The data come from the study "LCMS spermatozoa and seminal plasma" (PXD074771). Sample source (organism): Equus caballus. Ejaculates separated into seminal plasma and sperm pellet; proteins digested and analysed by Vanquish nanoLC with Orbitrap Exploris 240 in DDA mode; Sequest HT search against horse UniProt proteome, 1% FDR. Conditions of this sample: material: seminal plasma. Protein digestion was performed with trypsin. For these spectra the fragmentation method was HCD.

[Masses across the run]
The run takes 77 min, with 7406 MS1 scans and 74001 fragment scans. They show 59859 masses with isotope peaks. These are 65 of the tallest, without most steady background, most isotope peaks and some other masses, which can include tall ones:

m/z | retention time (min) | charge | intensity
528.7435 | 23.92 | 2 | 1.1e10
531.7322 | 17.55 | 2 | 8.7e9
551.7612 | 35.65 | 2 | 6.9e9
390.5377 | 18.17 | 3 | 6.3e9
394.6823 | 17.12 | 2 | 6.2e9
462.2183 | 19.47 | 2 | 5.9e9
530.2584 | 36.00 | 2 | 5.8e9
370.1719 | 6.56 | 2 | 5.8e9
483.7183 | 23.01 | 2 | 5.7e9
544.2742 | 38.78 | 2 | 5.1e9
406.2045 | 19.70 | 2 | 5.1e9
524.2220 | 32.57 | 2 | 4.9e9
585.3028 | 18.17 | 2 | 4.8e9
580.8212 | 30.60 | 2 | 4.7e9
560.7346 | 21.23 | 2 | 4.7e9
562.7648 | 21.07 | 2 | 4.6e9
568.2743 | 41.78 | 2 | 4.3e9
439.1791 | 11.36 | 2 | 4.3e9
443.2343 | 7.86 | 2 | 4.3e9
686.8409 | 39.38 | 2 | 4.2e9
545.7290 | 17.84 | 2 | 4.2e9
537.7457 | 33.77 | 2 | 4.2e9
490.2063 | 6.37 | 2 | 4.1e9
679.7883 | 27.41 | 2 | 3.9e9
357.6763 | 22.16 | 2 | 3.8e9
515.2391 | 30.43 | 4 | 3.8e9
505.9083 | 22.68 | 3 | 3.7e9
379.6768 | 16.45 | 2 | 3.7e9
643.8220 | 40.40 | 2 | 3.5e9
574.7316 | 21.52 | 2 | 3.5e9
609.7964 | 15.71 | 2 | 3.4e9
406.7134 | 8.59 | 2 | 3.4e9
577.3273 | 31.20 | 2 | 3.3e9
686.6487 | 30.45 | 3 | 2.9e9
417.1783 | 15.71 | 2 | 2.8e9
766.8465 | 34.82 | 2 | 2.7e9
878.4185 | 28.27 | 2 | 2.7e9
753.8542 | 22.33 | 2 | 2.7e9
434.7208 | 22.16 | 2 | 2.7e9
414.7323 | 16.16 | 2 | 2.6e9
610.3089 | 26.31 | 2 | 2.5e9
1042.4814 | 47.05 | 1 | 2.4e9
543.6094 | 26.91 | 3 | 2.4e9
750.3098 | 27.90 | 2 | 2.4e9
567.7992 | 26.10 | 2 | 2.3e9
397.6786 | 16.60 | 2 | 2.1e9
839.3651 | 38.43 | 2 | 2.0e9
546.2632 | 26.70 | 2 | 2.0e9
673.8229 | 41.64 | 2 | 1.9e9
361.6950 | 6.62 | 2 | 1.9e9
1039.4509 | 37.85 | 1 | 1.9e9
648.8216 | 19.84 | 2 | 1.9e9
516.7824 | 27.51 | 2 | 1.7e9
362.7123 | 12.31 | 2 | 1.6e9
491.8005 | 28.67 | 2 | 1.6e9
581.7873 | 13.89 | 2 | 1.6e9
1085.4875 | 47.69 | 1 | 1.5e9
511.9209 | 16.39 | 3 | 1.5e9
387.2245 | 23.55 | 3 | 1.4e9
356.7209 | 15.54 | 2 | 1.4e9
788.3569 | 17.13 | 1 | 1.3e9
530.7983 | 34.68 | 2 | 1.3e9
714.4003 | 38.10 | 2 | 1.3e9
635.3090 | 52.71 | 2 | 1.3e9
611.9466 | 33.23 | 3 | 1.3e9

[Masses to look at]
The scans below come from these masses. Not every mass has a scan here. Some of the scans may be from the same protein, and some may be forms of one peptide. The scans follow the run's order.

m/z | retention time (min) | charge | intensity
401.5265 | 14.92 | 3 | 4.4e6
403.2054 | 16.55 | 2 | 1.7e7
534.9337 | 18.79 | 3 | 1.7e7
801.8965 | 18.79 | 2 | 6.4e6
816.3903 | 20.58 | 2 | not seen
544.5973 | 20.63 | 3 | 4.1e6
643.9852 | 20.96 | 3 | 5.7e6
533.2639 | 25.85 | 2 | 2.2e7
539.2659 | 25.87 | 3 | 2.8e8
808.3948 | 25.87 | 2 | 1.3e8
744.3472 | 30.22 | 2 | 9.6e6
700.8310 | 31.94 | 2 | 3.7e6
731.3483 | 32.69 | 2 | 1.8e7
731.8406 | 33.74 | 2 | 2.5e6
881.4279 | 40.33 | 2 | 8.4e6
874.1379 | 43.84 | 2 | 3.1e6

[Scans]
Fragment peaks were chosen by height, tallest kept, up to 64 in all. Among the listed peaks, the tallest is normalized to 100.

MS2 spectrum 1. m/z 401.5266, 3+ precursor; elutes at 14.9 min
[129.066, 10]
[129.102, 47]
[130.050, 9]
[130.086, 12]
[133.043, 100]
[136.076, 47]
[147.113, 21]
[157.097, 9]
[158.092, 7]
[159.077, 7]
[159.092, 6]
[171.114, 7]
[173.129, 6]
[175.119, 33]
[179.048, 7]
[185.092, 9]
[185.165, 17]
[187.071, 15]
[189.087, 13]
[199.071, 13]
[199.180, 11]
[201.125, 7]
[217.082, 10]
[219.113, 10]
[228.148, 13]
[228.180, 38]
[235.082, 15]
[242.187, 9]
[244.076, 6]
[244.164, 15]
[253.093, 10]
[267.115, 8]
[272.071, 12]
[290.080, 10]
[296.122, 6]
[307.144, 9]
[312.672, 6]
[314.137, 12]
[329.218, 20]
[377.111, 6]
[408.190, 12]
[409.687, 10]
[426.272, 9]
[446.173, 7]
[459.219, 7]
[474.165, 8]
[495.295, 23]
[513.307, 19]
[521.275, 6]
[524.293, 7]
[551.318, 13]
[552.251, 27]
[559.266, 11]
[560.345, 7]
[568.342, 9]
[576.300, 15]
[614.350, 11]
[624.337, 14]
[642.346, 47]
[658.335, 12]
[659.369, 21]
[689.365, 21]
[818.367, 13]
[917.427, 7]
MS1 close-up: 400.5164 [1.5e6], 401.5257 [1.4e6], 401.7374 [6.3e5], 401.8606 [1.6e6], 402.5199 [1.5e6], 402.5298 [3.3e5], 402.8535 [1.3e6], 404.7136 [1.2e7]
Annotation: none
Leading candidate: no peptide assigned

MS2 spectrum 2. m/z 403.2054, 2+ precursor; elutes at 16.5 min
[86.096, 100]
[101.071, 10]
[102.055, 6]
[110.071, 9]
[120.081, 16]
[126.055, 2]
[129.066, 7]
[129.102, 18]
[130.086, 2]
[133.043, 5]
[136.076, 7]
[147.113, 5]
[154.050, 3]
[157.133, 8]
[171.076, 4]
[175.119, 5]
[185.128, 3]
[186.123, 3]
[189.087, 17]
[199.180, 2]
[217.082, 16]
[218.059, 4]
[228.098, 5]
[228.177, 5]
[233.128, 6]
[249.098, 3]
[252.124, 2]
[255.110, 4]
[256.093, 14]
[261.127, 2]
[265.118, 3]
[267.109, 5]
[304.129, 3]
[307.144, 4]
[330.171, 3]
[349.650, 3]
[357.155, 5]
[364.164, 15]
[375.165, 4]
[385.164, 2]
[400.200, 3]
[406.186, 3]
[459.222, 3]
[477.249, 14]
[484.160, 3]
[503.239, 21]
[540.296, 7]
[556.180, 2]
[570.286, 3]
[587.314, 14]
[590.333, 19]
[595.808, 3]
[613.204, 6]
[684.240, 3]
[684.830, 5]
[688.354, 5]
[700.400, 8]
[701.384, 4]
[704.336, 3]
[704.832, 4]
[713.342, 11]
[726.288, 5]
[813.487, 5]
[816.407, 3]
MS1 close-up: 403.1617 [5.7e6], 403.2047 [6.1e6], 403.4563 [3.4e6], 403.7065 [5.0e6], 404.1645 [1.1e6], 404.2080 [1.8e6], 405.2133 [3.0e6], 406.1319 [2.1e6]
Annotation: 175.119 [y1 +R], 217.082 [b2 +TD], 330.171 [b3 +L], 459.222 [y4-NH3], 189.087 [a2], 86.096 [imm L/I], 102.055 [imm E]
Leading candidate: TDLTEAR (prob. 0.35)
From: Homeobox protein aristaless-like 4 (ALX4, A0A9L0SPU4), if the peptide is right

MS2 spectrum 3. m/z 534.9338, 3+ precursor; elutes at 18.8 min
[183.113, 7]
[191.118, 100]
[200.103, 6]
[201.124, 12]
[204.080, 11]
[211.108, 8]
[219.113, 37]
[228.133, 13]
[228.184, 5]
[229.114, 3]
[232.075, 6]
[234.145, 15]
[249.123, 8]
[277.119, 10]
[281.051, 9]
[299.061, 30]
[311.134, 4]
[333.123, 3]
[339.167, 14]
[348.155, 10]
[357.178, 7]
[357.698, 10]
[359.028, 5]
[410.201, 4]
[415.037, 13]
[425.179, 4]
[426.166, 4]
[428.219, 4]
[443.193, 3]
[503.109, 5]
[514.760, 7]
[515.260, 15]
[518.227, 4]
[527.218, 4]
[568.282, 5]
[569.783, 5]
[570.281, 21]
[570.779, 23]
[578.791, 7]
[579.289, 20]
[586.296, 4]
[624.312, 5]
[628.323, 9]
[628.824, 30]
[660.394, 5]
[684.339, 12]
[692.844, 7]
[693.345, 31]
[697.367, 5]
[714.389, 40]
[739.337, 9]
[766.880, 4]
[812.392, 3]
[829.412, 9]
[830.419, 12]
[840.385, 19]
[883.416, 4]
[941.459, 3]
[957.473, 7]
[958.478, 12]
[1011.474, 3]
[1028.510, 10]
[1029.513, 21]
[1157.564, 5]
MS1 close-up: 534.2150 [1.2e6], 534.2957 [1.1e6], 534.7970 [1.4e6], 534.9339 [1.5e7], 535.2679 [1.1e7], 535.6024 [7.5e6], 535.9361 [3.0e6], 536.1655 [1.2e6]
Annotation: 714.389 [y6], 357.698 [y6(2+)], 829.412 [y7 +D], 957.473 [y8 +Q], 1028.510 [y9 +A], 514.760 [y9(2+)], 578.791 [y10(2+) +Q], 628.323 [y11(2+) +V], 692.844 [y12(2+) +E], 219.113 [b2 +AF], 348.155 [b3 +E], 697.367 [y6-NH3], 812.392 [y7-NH3], 569.783 [y10-H2O(2+)], 570.281 [y10-NH3(2+)], 191.118 [a2], 200.103 [int QA], 228.133 [int VQ], 249.123 [int FE-CO], 277.119 [int FE], 339.167 [int EVQ-H2O], 357.178 [int EVQ], 568.282 [int PNRAE], 570.779 [y10-NH3(2+)+i]
Leading candidate: AFEVQAQDPNRAEK (prob. 0.99)
From: Solute carrier family 2, facilitated glucose transporter member 3 (SLC2A3, A0A9L0RYT5)

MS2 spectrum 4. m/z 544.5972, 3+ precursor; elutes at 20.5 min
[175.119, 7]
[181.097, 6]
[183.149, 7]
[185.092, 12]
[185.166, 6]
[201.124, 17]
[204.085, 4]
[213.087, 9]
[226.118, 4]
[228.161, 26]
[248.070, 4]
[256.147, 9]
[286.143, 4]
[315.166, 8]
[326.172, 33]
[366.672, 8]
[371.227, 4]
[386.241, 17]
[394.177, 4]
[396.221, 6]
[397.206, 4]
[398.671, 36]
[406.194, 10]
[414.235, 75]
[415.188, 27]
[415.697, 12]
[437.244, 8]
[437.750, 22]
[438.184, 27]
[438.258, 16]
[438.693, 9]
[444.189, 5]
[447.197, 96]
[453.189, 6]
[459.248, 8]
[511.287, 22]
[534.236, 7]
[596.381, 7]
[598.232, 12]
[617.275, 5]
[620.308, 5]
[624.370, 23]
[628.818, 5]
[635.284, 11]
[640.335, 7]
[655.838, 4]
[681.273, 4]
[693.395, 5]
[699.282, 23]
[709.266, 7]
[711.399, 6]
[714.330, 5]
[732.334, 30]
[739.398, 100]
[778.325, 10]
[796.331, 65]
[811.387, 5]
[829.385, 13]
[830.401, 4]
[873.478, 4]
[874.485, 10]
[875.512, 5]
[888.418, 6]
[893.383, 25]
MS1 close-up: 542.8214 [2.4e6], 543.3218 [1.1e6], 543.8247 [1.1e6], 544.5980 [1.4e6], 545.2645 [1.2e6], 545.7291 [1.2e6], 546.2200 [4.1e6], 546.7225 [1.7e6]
Annotation: 394.177 [y3 +C(cam)SK], 598.232 [y5 +GM(ox)], 699.282 [y6 +T], 796.331 [y7 +P], 398.671 [y7(2+)], 893.383 [y8 +P], 447.197 [y8(2+)], 315.166 [b3 +KGE], 414.235 [b4 +V], 511.287 [b5 +P], 256.147 [b5(2+)], 624.370 [b6 +I], 739.398 [b7 +D], 534.236 [y5-CH4SO], 635.284 [y6-CH4SO], 681.273 [y6-H2O], 732.334 [y7-CH4SO], 778.325 [y7-H2O], 366.672 [y7-CH4SO(2+)], 829.385 [y8-CH4SO], 396.221 [b4-H2O], 397.206 [b4-NH3], 386.241 [a4], 711.399 [a7], 185.092 [int DP-CO], 213.087 [int DP], 248.070 [int C(cam)S], 326.172 [int EVP]
Leading candidate: KGEVPIDPPTGM(ox)C(cam)SK (prob. 0.99)
From: Beta-defensin (DEFB126, F7BFE6)

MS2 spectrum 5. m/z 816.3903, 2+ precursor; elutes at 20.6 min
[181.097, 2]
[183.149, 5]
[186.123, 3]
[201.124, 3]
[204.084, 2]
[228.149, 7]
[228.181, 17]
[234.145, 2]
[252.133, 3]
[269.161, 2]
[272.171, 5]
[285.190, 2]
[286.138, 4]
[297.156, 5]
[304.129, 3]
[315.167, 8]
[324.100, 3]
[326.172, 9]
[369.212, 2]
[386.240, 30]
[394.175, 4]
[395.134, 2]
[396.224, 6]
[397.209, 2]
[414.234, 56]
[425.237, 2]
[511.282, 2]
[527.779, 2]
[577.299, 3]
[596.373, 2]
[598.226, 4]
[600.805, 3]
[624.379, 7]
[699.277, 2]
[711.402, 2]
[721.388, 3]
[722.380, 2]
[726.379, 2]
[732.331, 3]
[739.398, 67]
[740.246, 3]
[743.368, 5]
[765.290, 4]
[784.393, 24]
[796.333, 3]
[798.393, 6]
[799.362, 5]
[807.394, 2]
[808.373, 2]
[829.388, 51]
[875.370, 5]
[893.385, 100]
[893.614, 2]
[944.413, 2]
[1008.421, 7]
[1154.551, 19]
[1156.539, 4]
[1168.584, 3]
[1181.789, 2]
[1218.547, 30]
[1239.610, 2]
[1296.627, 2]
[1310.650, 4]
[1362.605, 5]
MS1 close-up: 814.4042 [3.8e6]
The same neutral mass as scan 4, in a different charge state and at about the same time. The peaks in common include that scan's b4, b5, b7, y3, y5, y6, y7 and y8.
Annotation: 234.145 [y2 +SK], 394.175 [y3 +C(cam)], 598.226 [y5 +GM(ox)], 699.277 [y6 +T], 796.333 [y7 +P], 893.385 [y8 +P], 1008.421 [y9 +D], 1218.547 [y11 +PI], 186.123 [b2 +KG], 315.167 [b3 +E], 414.234 [b4 +V], 511.282 [b5 +P], 739.398 [b7 +ID], 732.331 [y7-CH4SO], 829.388 [y8-CH4SO], 875.370 [y8-H2O], 944.413 [y9-CH4SO], 1154.551 [y11-CH4SO], 297.156 [b3-H2O], 396.224 [b4-H2O], 397.209 [b4-NH3], 721.388 [b7-H2O], 386.240 [a4], 711.402 [a7], 784.393 [precursor-CH4SO(2+)], 807.394 [precursor-H2O(2+)], 286.138 [int GEV], 326.172 [int EVP], 425.237 [int VPID]
Leading candidate: KGEVPIDPPTGM(ox)C(cam)SK (prob. 0.99)
From: Beta-defensin (DEFB126, F7BFE6)

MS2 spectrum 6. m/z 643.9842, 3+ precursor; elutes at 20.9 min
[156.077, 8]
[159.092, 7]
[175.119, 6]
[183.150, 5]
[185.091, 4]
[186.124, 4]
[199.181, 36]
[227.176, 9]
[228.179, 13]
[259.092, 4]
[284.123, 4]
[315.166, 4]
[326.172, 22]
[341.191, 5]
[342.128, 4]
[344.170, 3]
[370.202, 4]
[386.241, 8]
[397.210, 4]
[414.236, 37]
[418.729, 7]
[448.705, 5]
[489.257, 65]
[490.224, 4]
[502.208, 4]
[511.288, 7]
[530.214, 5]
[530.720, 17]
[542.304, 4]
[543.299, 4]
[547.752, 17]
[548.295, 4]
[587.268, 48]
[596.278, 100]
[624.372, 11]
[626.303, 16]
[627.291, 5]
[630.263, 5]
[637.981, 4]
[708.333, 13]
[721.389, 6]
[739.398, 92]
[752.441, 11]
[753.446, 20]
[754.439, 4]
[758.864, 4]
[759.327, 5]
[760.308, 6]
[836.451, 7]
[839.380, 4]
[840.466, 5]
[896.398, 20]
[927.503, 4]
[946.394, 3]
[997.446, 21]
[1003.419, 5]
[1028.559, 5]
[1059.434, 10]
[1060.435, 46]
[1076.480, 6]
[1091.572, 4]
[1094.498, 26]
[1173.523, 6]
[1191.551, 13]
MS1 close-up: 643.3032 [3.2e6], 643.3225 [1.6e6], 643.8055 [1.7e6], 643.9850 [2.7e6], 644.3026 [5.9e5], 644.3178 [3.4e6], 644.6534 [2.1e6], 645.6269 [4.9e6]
Against scan 4, the neutral mass is about 298.16 Da heavier. Shared peaks include that scan's b3, b4, b5, b6 and b7. Shifted by that mass, divided by the ion's charge: scan 4's y5 to 896.398 (y7 here), y6 to 997.446 (y8 here), y7 to 1094.498 (y9 here), y7(2+) to 547.752 (y9(2+) here), y8 to 1191.551 (y10 here).
Annotation: 708.333 [y5], 839.380 [y6 +M], 896.398 [y7 +G], 448.705 [y7(2+)], 997.446 [y8 +T], 1094.498 [y9 +P], 547.752 [y9(2+)], 1191.551 [y10 +P], 596.278 [y10(2+)], 758.864 [y13(2+) +PID], 186.124 [b2 +KG], 315.166 [b3 +E], 414.236 [b4 +V], 511.288 [b5 +P], 624.372 [b6 +I], 739.398 [b7 +D], 370.202 [b7(2+)], 836.451 [b8 +P], 418.729 [b8(2+)], 1091.572 [b11 +PTG], 490.224 [y8-H2O(2+)], 1076.480 [y9-H2O], 587.268 [y10-H2O(2+)], 397.210 [b4-NH3], 721.389 [b7-H2O], 386.241 [a4], 637.981 [precursor-H2O(3+)], 326.172 [int EVP]
Leading candidate: KGEVPIDPPTGMC(cam)SK(cam)EK (prob. 0.65); alternatively KGEVPIDPPTGMC(cam)SKE(cam)K (prob. 0.05)
From: Beta-defensin (DEFB126, F7BFE6), if the peptide is right

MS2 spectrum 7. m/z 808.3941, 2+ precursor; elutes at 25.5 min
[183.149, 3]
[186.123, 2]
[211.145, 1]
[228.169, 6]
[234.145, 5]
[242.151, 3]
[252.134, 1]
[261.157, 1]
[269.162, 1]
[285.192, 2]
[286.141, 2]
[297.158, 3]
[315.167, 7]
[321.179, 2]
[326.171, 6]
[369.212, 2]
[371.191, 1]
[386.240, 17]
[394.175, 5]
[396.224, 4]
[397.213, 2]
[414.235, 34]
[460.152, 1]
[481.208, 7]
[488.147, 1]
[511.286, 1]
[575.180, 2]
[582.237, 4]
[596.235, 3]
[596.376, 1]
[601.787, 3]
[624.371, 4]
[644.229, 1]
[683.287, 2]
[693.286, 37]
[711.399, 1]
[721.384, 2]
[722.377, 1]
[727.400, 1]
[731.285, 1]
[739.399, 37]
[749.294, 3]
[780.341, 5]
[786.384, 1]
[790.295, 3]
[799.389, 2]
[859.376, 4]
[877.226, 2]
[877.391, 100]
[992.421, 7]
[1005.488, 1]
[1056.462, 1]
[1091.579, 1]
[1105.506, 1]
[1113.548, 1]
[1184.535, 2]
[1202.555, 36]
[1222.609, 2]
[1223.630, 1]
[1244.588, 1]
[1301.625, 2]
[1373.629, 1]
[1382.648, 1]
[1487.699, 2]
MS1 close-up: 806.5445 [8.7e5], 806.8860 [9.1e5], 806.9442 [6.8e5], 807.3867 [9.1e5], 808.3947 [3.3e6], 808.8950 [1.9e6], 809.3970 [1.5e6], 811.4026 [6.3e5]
Compared with scan 5, this peptide measures about 15.99 Da lighter. Recurring here: that scan's b2, b3, b4, b5, b7, y2 and y3. Moved by the same mass: scan 5's y5 to 582.237, y6 to 683.287, y7 to 780.341, y8 to 877.391, y9 to 992.421.
Annotation: 234.145 [y2 +SK], 394.175 [y3 +C(cam)], 582.237 [y5 +GM], 683.287 [y6 +T], 780.341 [y7 +P], 877.391 [y8 +P], 992.421 [y9 +D], 1105.506 [y10 +I], 1202.555 [y11 +P], 601.787 [y11(2+)], 1301.625 [y12 +V], 1487.699 [y14 +GE], 186.123 [b2 +KG], 315.167 [b3 +E], 414.235 [b4 +V], 511.286 [b5 +P], 624.371 [b6 +I], 739.399 [b7 +D], 1091.579 [b11], 1222.609 [b12 +M], 1382.648 [b13 +C(cam)], 859.376 [y8-H2O], 1184.535 [y11-H2O], 297.158 [b3-H2O], 396.224 [b4-H2O], 397.213 [b4-NH3], 721.384 [b7-H2O], 722.377 [b7-NH3], 386.240 [a4], 596.376 [a6], 799.389 [precursor-H2O(2+)], 183.149 [int PI-CO], 211.145 [int PI], 286.141 [int GEV], 326.171 [int EVP]
Leading candidate: KGEVPIDPPTGMC(cam)SK (prob. 0.99)
From: Beta-defensin (DEFB126, F7BFE6)

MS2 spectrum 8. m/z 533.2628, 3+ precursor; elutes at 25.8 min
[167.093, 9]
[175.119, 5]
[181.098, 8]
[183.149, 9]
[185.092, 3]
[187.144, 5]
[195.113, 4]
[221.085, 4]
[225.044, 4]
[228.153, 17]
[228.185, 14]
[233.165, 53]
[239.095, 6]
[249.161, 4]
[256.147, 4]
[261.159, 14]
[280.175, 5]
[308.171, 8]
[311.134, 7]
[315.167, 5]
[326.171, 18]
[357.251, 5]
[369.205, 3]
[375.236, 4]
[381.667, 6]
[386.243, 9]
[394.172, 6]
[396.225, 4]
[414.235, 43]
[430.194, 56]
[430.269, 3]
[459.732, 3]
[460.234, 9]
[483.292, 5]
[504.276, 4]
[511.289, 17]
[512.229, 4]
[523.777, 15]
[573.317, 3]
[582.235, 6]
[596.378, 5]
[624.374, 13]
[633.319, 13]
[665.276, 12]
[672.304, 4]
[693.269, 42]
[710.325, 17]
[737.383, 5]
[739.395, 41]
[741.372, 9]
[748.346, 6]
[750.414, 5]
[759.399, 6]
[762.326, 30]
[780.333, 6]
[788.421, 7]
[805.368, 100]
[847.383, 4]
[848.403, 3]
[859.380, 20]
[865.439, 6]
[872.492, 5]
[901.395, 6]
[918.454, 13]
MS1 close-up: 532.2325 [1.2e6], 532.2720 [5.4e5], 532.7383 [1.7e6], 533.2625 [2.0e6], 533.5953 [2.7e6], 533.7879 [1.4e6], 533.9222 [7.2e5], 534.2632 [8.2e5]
Against scan 7, this peptide measures about 18.01 Da lighter. The peaks in common include that scan's b3, b4, b5, b6, b7, y3 and y5. Shifted by that mass: scan 7's y6 to 665.276, y7 to 762.326, y8 to 859.380.
Annotation: 394.172 [y3 +C(cam)SK], 582.235 [y5 +GM], 665.276 [y6 +T(-h2o)], 762.326 [y7 +P], 381.667 [y7(2+)], 859.380 [y8 +P], 430.194 [y8(2+)], 315.167 [b3 +KGE], 414.235 [b4 +V], 511.289 [b5 +P], 256.147 [b5(2+)], 624.374 [b6 +I], 739.395 [b7 +D], 396.225 [b4-H2O], 483.292 [a5], 596.378 [a6], 326.171 [int EVP]
Leading candidate: KGEVPIDPPT(-h2o)GMC(cam)SK (prob. 0.90)
From: Beta-defensin (DEFB126, F7BFE6)

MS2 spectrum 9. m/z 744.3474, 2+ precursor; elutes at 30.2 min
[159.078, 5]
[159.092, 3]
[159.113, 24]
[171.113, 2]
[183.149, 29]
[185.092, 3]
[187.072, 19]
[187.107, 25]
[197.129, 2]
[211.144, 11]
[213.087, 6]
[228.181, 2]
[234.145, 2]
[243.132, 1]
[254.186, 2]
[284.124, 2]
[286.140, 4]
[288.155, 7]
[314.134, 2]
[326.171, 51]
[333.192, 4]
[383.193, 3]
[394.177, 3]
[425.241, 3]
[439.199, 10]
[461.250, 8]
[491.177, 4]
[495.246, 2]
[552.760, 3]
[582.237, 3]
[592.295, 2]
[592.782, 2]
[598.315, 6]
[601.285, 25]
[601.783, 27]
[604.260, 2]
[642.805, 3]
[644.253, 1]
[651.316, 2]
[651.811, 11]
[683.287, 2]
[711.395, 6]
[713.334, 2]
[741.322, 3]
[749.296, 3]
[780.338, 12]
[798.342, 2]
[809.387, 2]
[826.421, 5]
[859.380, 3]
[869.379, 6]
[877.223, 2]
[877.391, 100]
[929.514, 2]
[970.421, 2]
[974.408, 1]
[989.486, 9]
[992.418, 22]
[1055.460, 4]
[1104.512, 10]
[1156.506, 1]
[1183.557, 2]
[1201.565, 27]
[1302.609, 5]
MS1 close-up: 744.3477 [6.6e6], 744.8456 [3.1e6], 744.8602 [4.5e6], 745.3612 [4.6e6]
Relative to scan 7, the neutral mass is about 128.09 Da lighter. Recurring here: scan 7's y2, y3, y5, y6, y7, y8, y9 and y11(2+). Moved by the same mass: that scan's b3 to 187.072 (b2 here), b4 to 286.140 (b3 here), b5 to 383.193 (b4 here).
Annotation: 234.145 [y2 +SK], 394.177 [y3 +C(cam)], 582.237 [y5 +GM], 683.287 [y6 +T], 780.338 [y7 +P], 877.391 [y8 +P], 439.199 [y8(2+)], 992.418 [y9 +D], 601.783 [y11(2+) +PI], 651.316 [y12(2+) +V], 187.072 [b2 +GE], 286.140 [b3 +V], 383.193 [b4 +P], 859.380 [y8-H2O], 974.408 [y9-H2O], 592.782 [y11-H2O(2+)], 642.805 [y12-NH3(2+)], 159.078 [a2], 183.149 [int PI-CO], 185.092 [int DP-CO], 197.129 [int VP], 211.144 [int PI], 213.087 [int DP], 326.171 [int EVP], 425.241 [int VPID], 644.253 [int PPTGMC(cam)]
Leading candidate: GEVPIDPPTGMC(cam)SK (prob. 0.99)
From: Beta-defensin (DEFB126, F7BFE6)

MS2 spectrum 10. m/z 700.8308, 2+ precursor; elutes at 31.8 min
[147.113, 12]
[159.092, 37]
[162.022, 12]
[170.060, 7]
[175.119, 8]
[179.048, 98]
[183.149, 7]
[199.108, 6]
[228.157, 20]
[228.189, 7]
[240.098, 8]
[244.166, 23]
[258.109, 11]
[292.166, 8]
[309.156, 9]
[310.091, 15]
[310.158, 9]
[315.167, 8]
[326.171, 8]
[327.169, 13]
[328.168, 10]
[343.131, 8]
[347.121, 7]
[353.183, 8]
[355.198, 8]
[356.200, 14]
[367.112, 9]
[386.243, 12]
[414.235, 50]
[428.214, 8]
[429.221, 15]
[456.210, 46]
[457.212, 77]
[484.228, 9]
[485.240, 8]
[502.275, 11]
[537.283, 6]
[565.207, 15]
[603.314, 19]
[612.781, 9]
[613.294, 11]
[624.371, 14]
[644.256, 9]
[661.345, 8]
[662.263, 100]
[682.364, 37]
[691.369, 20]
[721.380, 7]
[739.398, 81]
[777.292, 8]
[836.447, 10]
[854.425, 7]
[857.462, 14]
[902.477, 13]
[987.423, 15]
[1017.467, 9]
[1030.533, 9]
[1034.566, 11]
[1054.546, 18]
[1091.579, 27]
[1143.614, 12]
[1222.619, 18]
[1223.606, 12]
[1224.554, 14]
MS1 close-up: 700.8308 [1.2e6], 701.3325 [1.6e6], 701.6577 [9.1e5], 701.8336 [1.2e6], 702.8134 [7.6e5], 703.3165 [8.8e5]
Relative to scan 7, this peptide measures about 215.13 Da lighter. Recurring here: that scan's b3, b4, b6, b7, b11 and b12. Shifted by that mass: scan 7's y3 to 179.048 (y1 here), y5 to 367.112 (y3 here), y7 to 565.207 (y5 here), y8 to 662.263 (y6 here), y9 to 777.292 (y7 here).
Annotation: 179.048 [y1 +C(cam)], 310.091 [y2 +M], 367.112 [y3 +G], 565.207 [y5 +PT], 662.263 [y6 +P], 777.292 [y7 +D], 987.423 [y9 +PI], 315.167 [b3 +KGE], 414.235 [b4 +V], 624.371 [b6 +PI], 739.398 [b7 +D], 836.447 [b8 +P], 1034.566 [b10 +PT], 1091.579 [b11 +G], 1222.619 [b12 +M], 644.256 [y6-H2O], 721.380 [b7-H2O], 537.283 [b11-H2O(2+)], 386.243 [a4], 199.108 [int PT], 326.171 [int EVP], 353.183 [int PPTG]
Leading candidate: KGEVPIDPPTGMC(cam) (prob. 0.99)
From: Beta-defensin (DEFB126, F7BFE6)

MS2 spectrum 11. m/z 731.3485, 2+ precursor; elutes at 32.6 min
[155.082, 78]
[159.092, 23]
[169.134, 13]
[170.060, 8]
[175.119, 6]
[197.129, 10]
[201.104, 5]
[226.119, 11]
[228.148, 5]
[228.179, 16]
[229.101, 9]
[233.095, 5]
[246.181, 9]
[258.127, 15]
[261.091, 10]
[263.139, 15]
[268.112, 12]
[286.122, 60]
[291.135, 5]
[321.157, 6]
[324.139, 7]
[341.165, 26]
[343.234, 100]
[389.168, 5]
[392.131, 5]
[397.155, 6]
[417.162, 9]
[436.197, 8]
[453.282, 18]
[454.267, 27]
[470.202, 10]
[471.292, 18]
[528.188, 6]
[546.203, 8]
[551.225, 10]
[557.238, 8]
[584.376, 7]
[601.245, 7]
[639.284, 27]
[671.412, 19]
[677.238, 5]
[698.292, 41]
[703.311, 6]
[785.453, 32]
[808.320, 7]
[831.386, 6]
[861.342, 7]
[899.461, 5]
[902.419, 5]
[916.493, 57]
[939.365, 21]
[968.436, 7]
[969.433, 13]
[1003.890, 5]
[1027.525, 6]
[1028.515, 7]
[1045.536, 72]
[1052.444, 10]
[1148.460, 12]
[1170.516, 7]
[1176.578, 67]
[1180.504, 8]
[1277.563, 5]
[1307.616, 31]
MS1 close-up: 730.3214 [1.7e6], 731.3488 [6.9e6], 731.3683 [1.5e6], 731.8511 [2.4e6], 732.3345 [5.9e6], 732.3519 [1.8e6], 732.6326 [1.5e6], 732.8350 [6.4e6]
Annotation: 246.181 [y2 +VK], 343.234 [y3 +P], 471.292 [y4 +Q], 584.376 [y5 +I], 671.412 [y6 +S], 785.453 [y7 +N], 916.493 [y8 +M], 1045.536 [y9 +E], 1176.578 [y10 +M], 1307.616 [y11 +M], 155.082 [b2 +GP], 286.122 [b3 +M], 417.162 [b4 +M], 546.203 [b5 +E], 453.282 [y4-H2O], 454.267 [y4-NH3], 899.461 [y8-NH3], 1027.525 [y9-H2O], 1028.515 [y9-NH3], 268.112 [b3-H2O], 258.127 [a3], 389.168 [a4], 169.134 [int PV-CO], 197.129 [int PV], 201.104 [int PM-CO], 226.119 [int QP], 229.101 [int PM], 233.095 [int ME-CO], 261.091 [int ME], 392.131 [int MME]
Leading candidate: GPMMEMNSIQPVK (prob. 0.99)
From: Solute carrier family 2, facilitated glucose transporter member 3 (SLC2A3, A0A9L0RYT5)
Likely co-fragmented peptide: VSPGAIMEC(cam)ATGDR, charge 2, m/z 732.34; its peaks: 175.119 [y1], 939.365 [y8], 1052.444 [y9], 1180.504 [y11], 1277.563 [y12]

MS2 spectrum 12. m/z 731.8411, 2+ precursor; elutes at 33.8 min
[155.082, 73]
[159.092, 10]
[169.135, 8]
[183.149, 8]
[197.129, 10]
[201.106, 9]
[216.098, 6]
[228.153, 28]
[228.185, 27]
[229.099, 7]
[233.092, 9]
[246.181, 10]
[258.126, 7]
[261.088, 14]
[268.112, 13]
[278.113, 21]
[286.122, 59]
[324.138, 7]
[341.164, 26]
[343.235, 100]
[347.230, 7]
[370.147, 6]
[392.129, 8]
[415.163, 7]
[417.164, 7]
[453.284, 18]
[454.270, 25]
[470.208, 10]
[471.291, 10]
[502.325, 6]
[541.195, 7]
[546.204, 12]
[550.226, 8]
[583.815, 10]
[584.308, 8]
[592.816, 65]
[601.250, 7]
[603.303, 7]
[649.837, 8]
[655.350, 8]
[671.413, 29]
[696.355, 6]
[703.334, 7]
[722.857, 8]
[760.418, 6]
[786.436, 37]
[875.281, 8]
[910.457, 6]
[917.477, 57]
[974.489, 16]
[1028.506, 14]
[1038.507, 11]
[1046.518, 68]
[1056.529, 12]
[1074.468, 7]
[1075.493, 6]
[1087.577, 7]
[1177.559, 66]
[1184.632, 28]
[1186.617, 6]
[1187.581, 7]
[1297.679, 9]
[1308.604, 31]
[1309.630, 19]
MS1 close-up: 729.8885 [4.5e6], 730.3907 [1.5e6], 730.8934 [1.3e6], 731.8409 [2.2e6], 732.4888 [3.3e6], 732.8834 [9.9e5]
Against scan 11, this peptide measures about 0.99 Da heavier. Shared peaks include scan 11's b2, b3, b4, b5, y2, y3, y4 and y6. Moved by the same mass: scan 11's y7 to 786.436, y8 to 917.477, y9 to 1046.518, y10 to 1177.559, y11 to 1308.604.
Annotation: 246.181 [y2 +VK], 343.235 [y3 +P], 471.291 [y4 +Q], 671.413 [y6 +SI], 786.436 [y7 +N(deam)], 917.477 [y8 +M], 1046.518 [y9 +E], 1177.559 [y10 +M], 1308.604 [y11 +M], 703.334 [y12(2+) +P], 155.082 [b2 +GP], 286.122 [b3 +M], 417.164 [b4 +M], 546.204 [b5 +E], 453.284 [y4-H2O], 454.270 [y4-NH3], 1028.506 [y9-H2O], 268.112 [b3-H2O], 258.126 [a3], 169.135 [int PV-CO], 197.129 [int PV], 201.106 [int PM-CO], 229.099 [int PM], 261.088 [int ME], 392.129 [int MME]
Leading candidate: GPMMEMN(deam)SIQPVK (prob. 0.99)
From: Solute carrier family 2, facilitated glucose transporter member 3 (SLC2A3, A0A9L0RYT5)

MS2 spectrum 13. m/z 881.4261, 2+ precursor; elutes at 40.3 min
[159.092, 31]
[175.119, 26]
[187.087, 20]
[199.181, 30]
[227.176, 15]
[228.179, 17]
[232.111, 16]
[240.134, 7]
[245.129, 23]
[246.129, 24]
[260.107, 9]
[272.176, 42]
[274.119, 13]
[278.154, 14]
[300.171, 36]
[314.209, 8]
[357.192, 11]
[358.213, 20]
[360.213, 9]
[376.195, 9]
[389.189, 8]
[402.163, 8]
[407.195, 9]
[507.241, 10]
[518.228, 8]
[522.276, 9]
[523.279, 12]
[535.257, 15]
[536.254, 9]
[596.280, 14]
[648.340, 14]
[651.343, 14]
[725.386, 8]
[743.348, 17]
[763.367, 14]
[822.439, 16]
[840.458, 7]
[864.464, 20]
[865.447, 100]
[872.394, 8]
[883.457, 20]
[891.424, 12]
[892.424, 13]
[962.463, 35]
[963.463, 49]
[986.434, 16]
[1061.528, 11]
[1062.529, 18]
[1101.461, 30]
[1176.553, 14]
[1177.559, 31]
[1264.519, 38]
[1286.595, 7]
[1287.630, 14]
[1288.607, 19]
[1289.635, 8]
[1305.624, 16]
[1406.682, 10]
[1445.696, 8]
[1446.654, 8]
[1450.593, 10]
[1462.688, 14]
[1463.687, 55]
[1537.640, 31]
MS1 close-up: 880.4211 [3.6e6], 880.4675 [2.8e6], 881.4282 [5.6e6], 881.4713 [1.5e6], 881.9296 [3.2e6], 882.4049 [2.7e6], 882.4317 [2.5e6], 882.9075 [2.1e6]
Annotation: 278.154 [y2 +MK], 407.195 [y3 +E], 535.257 [y4 +Q], 648.340 [y5 +I], 763.367 [y6 +D], 891.424 [y7 +Q], 962.463 [y8 +A], 1061.528 [y9 +V], 1176.553 [y10 +D], 1462.688 [y13 +GTQ], 300.171 [b2 +LW], 357.192 [b3 +G], 389.189 [y3-H2O], 518.228 [y4-NH3], 1286.595 [y11-H2O], 272.176 [a2], 402.163 [int GTQD], 159.092 [imm W]
Leading candidate: LWGTQDVAQDIQEMK (prob. 0.99)
From: Solute carrier family 2, facilitated glucose transporter member 3 (SLC2A3, A0A9L0RYT5)
Likely co-fragmented peptide: LISWYDNEFGYSNR, charge 2, m/z 882.40; its peaks: 175.119 [y1], 227.176 [b2], 314.209 [b3], 376.195 [y3], 596.280 [y5], 743.348 [y6], 872.394 [y7], 892.424 [b7], 986.434 [y8], 1101.461 [y9], 1264.519 [y10], 1537.640 [y12]

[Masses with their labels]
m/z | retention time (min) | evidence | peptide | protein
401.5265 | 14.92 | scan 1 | unlabelled | -
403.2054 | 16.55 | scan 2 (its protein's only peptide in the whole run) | TDLTEAR (only a guess) | ALX4, if the peptide is right (rests on one peptide)
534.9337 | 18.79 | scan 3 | AFEVQAQDPNRAEK | SLC2A3
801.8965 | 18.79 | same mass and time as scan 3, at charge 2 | AFEVQAQDPNRAEK | SLC2A3
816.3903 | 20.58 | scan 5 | KGEVPIDPPTGM(ox)C(cam)SK | DEFB126
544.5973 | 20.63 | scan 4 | KGEVPIDPPTGM(ox)C(cam)SK | DEFB126
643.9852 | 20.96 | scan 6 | KGEVPIDPPTGMC(cam)SK(cam)EK (uncertain) | DEFB126, if the peptide is right
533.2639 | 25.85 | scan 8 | KGEVPIDPPT(-h2o)GMC(cam)SK | DEFB126
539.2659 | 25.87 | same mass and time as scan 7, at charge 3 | KGEVPIDPPTGMC(cam)SK | DEFB126
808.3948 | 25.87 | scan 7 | KGEVPIDPPTGMC(cam)SK | DEFB126
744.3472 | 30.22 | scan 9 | GEVPIDPPTGMC(cam)SK | DEFB126
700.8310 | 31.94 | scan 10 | KGEVPIDPPTGMC(cam) | DEFB126
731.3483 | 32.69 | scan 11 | GPMMEMNSIQPVK | SLC2A3
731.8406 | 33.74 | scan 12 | GPMMEMN(deam)SIQPVK | SLC2A3
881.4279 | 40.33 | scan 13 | LWGTQDVAQDIQEMK | SLC2A3
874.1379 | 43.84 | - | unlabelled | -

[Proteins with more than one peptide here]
- Scans 3, 11, 12 and 13: 3 peptides of Solute carrier family 2, facilitated glucose transporter member 3 (SLC2A3, A0A9L0RYT5). These scans cover residues 245-259 and 480-506 of its 512 residues.
- Scans 4, 5, 7, 8, 9 and 10: 3 peptides of Beta-defensin (DEFB126, F7BFE6). These scans cover residues 40-54 of its 125 residues. Scan 6 may belong here too.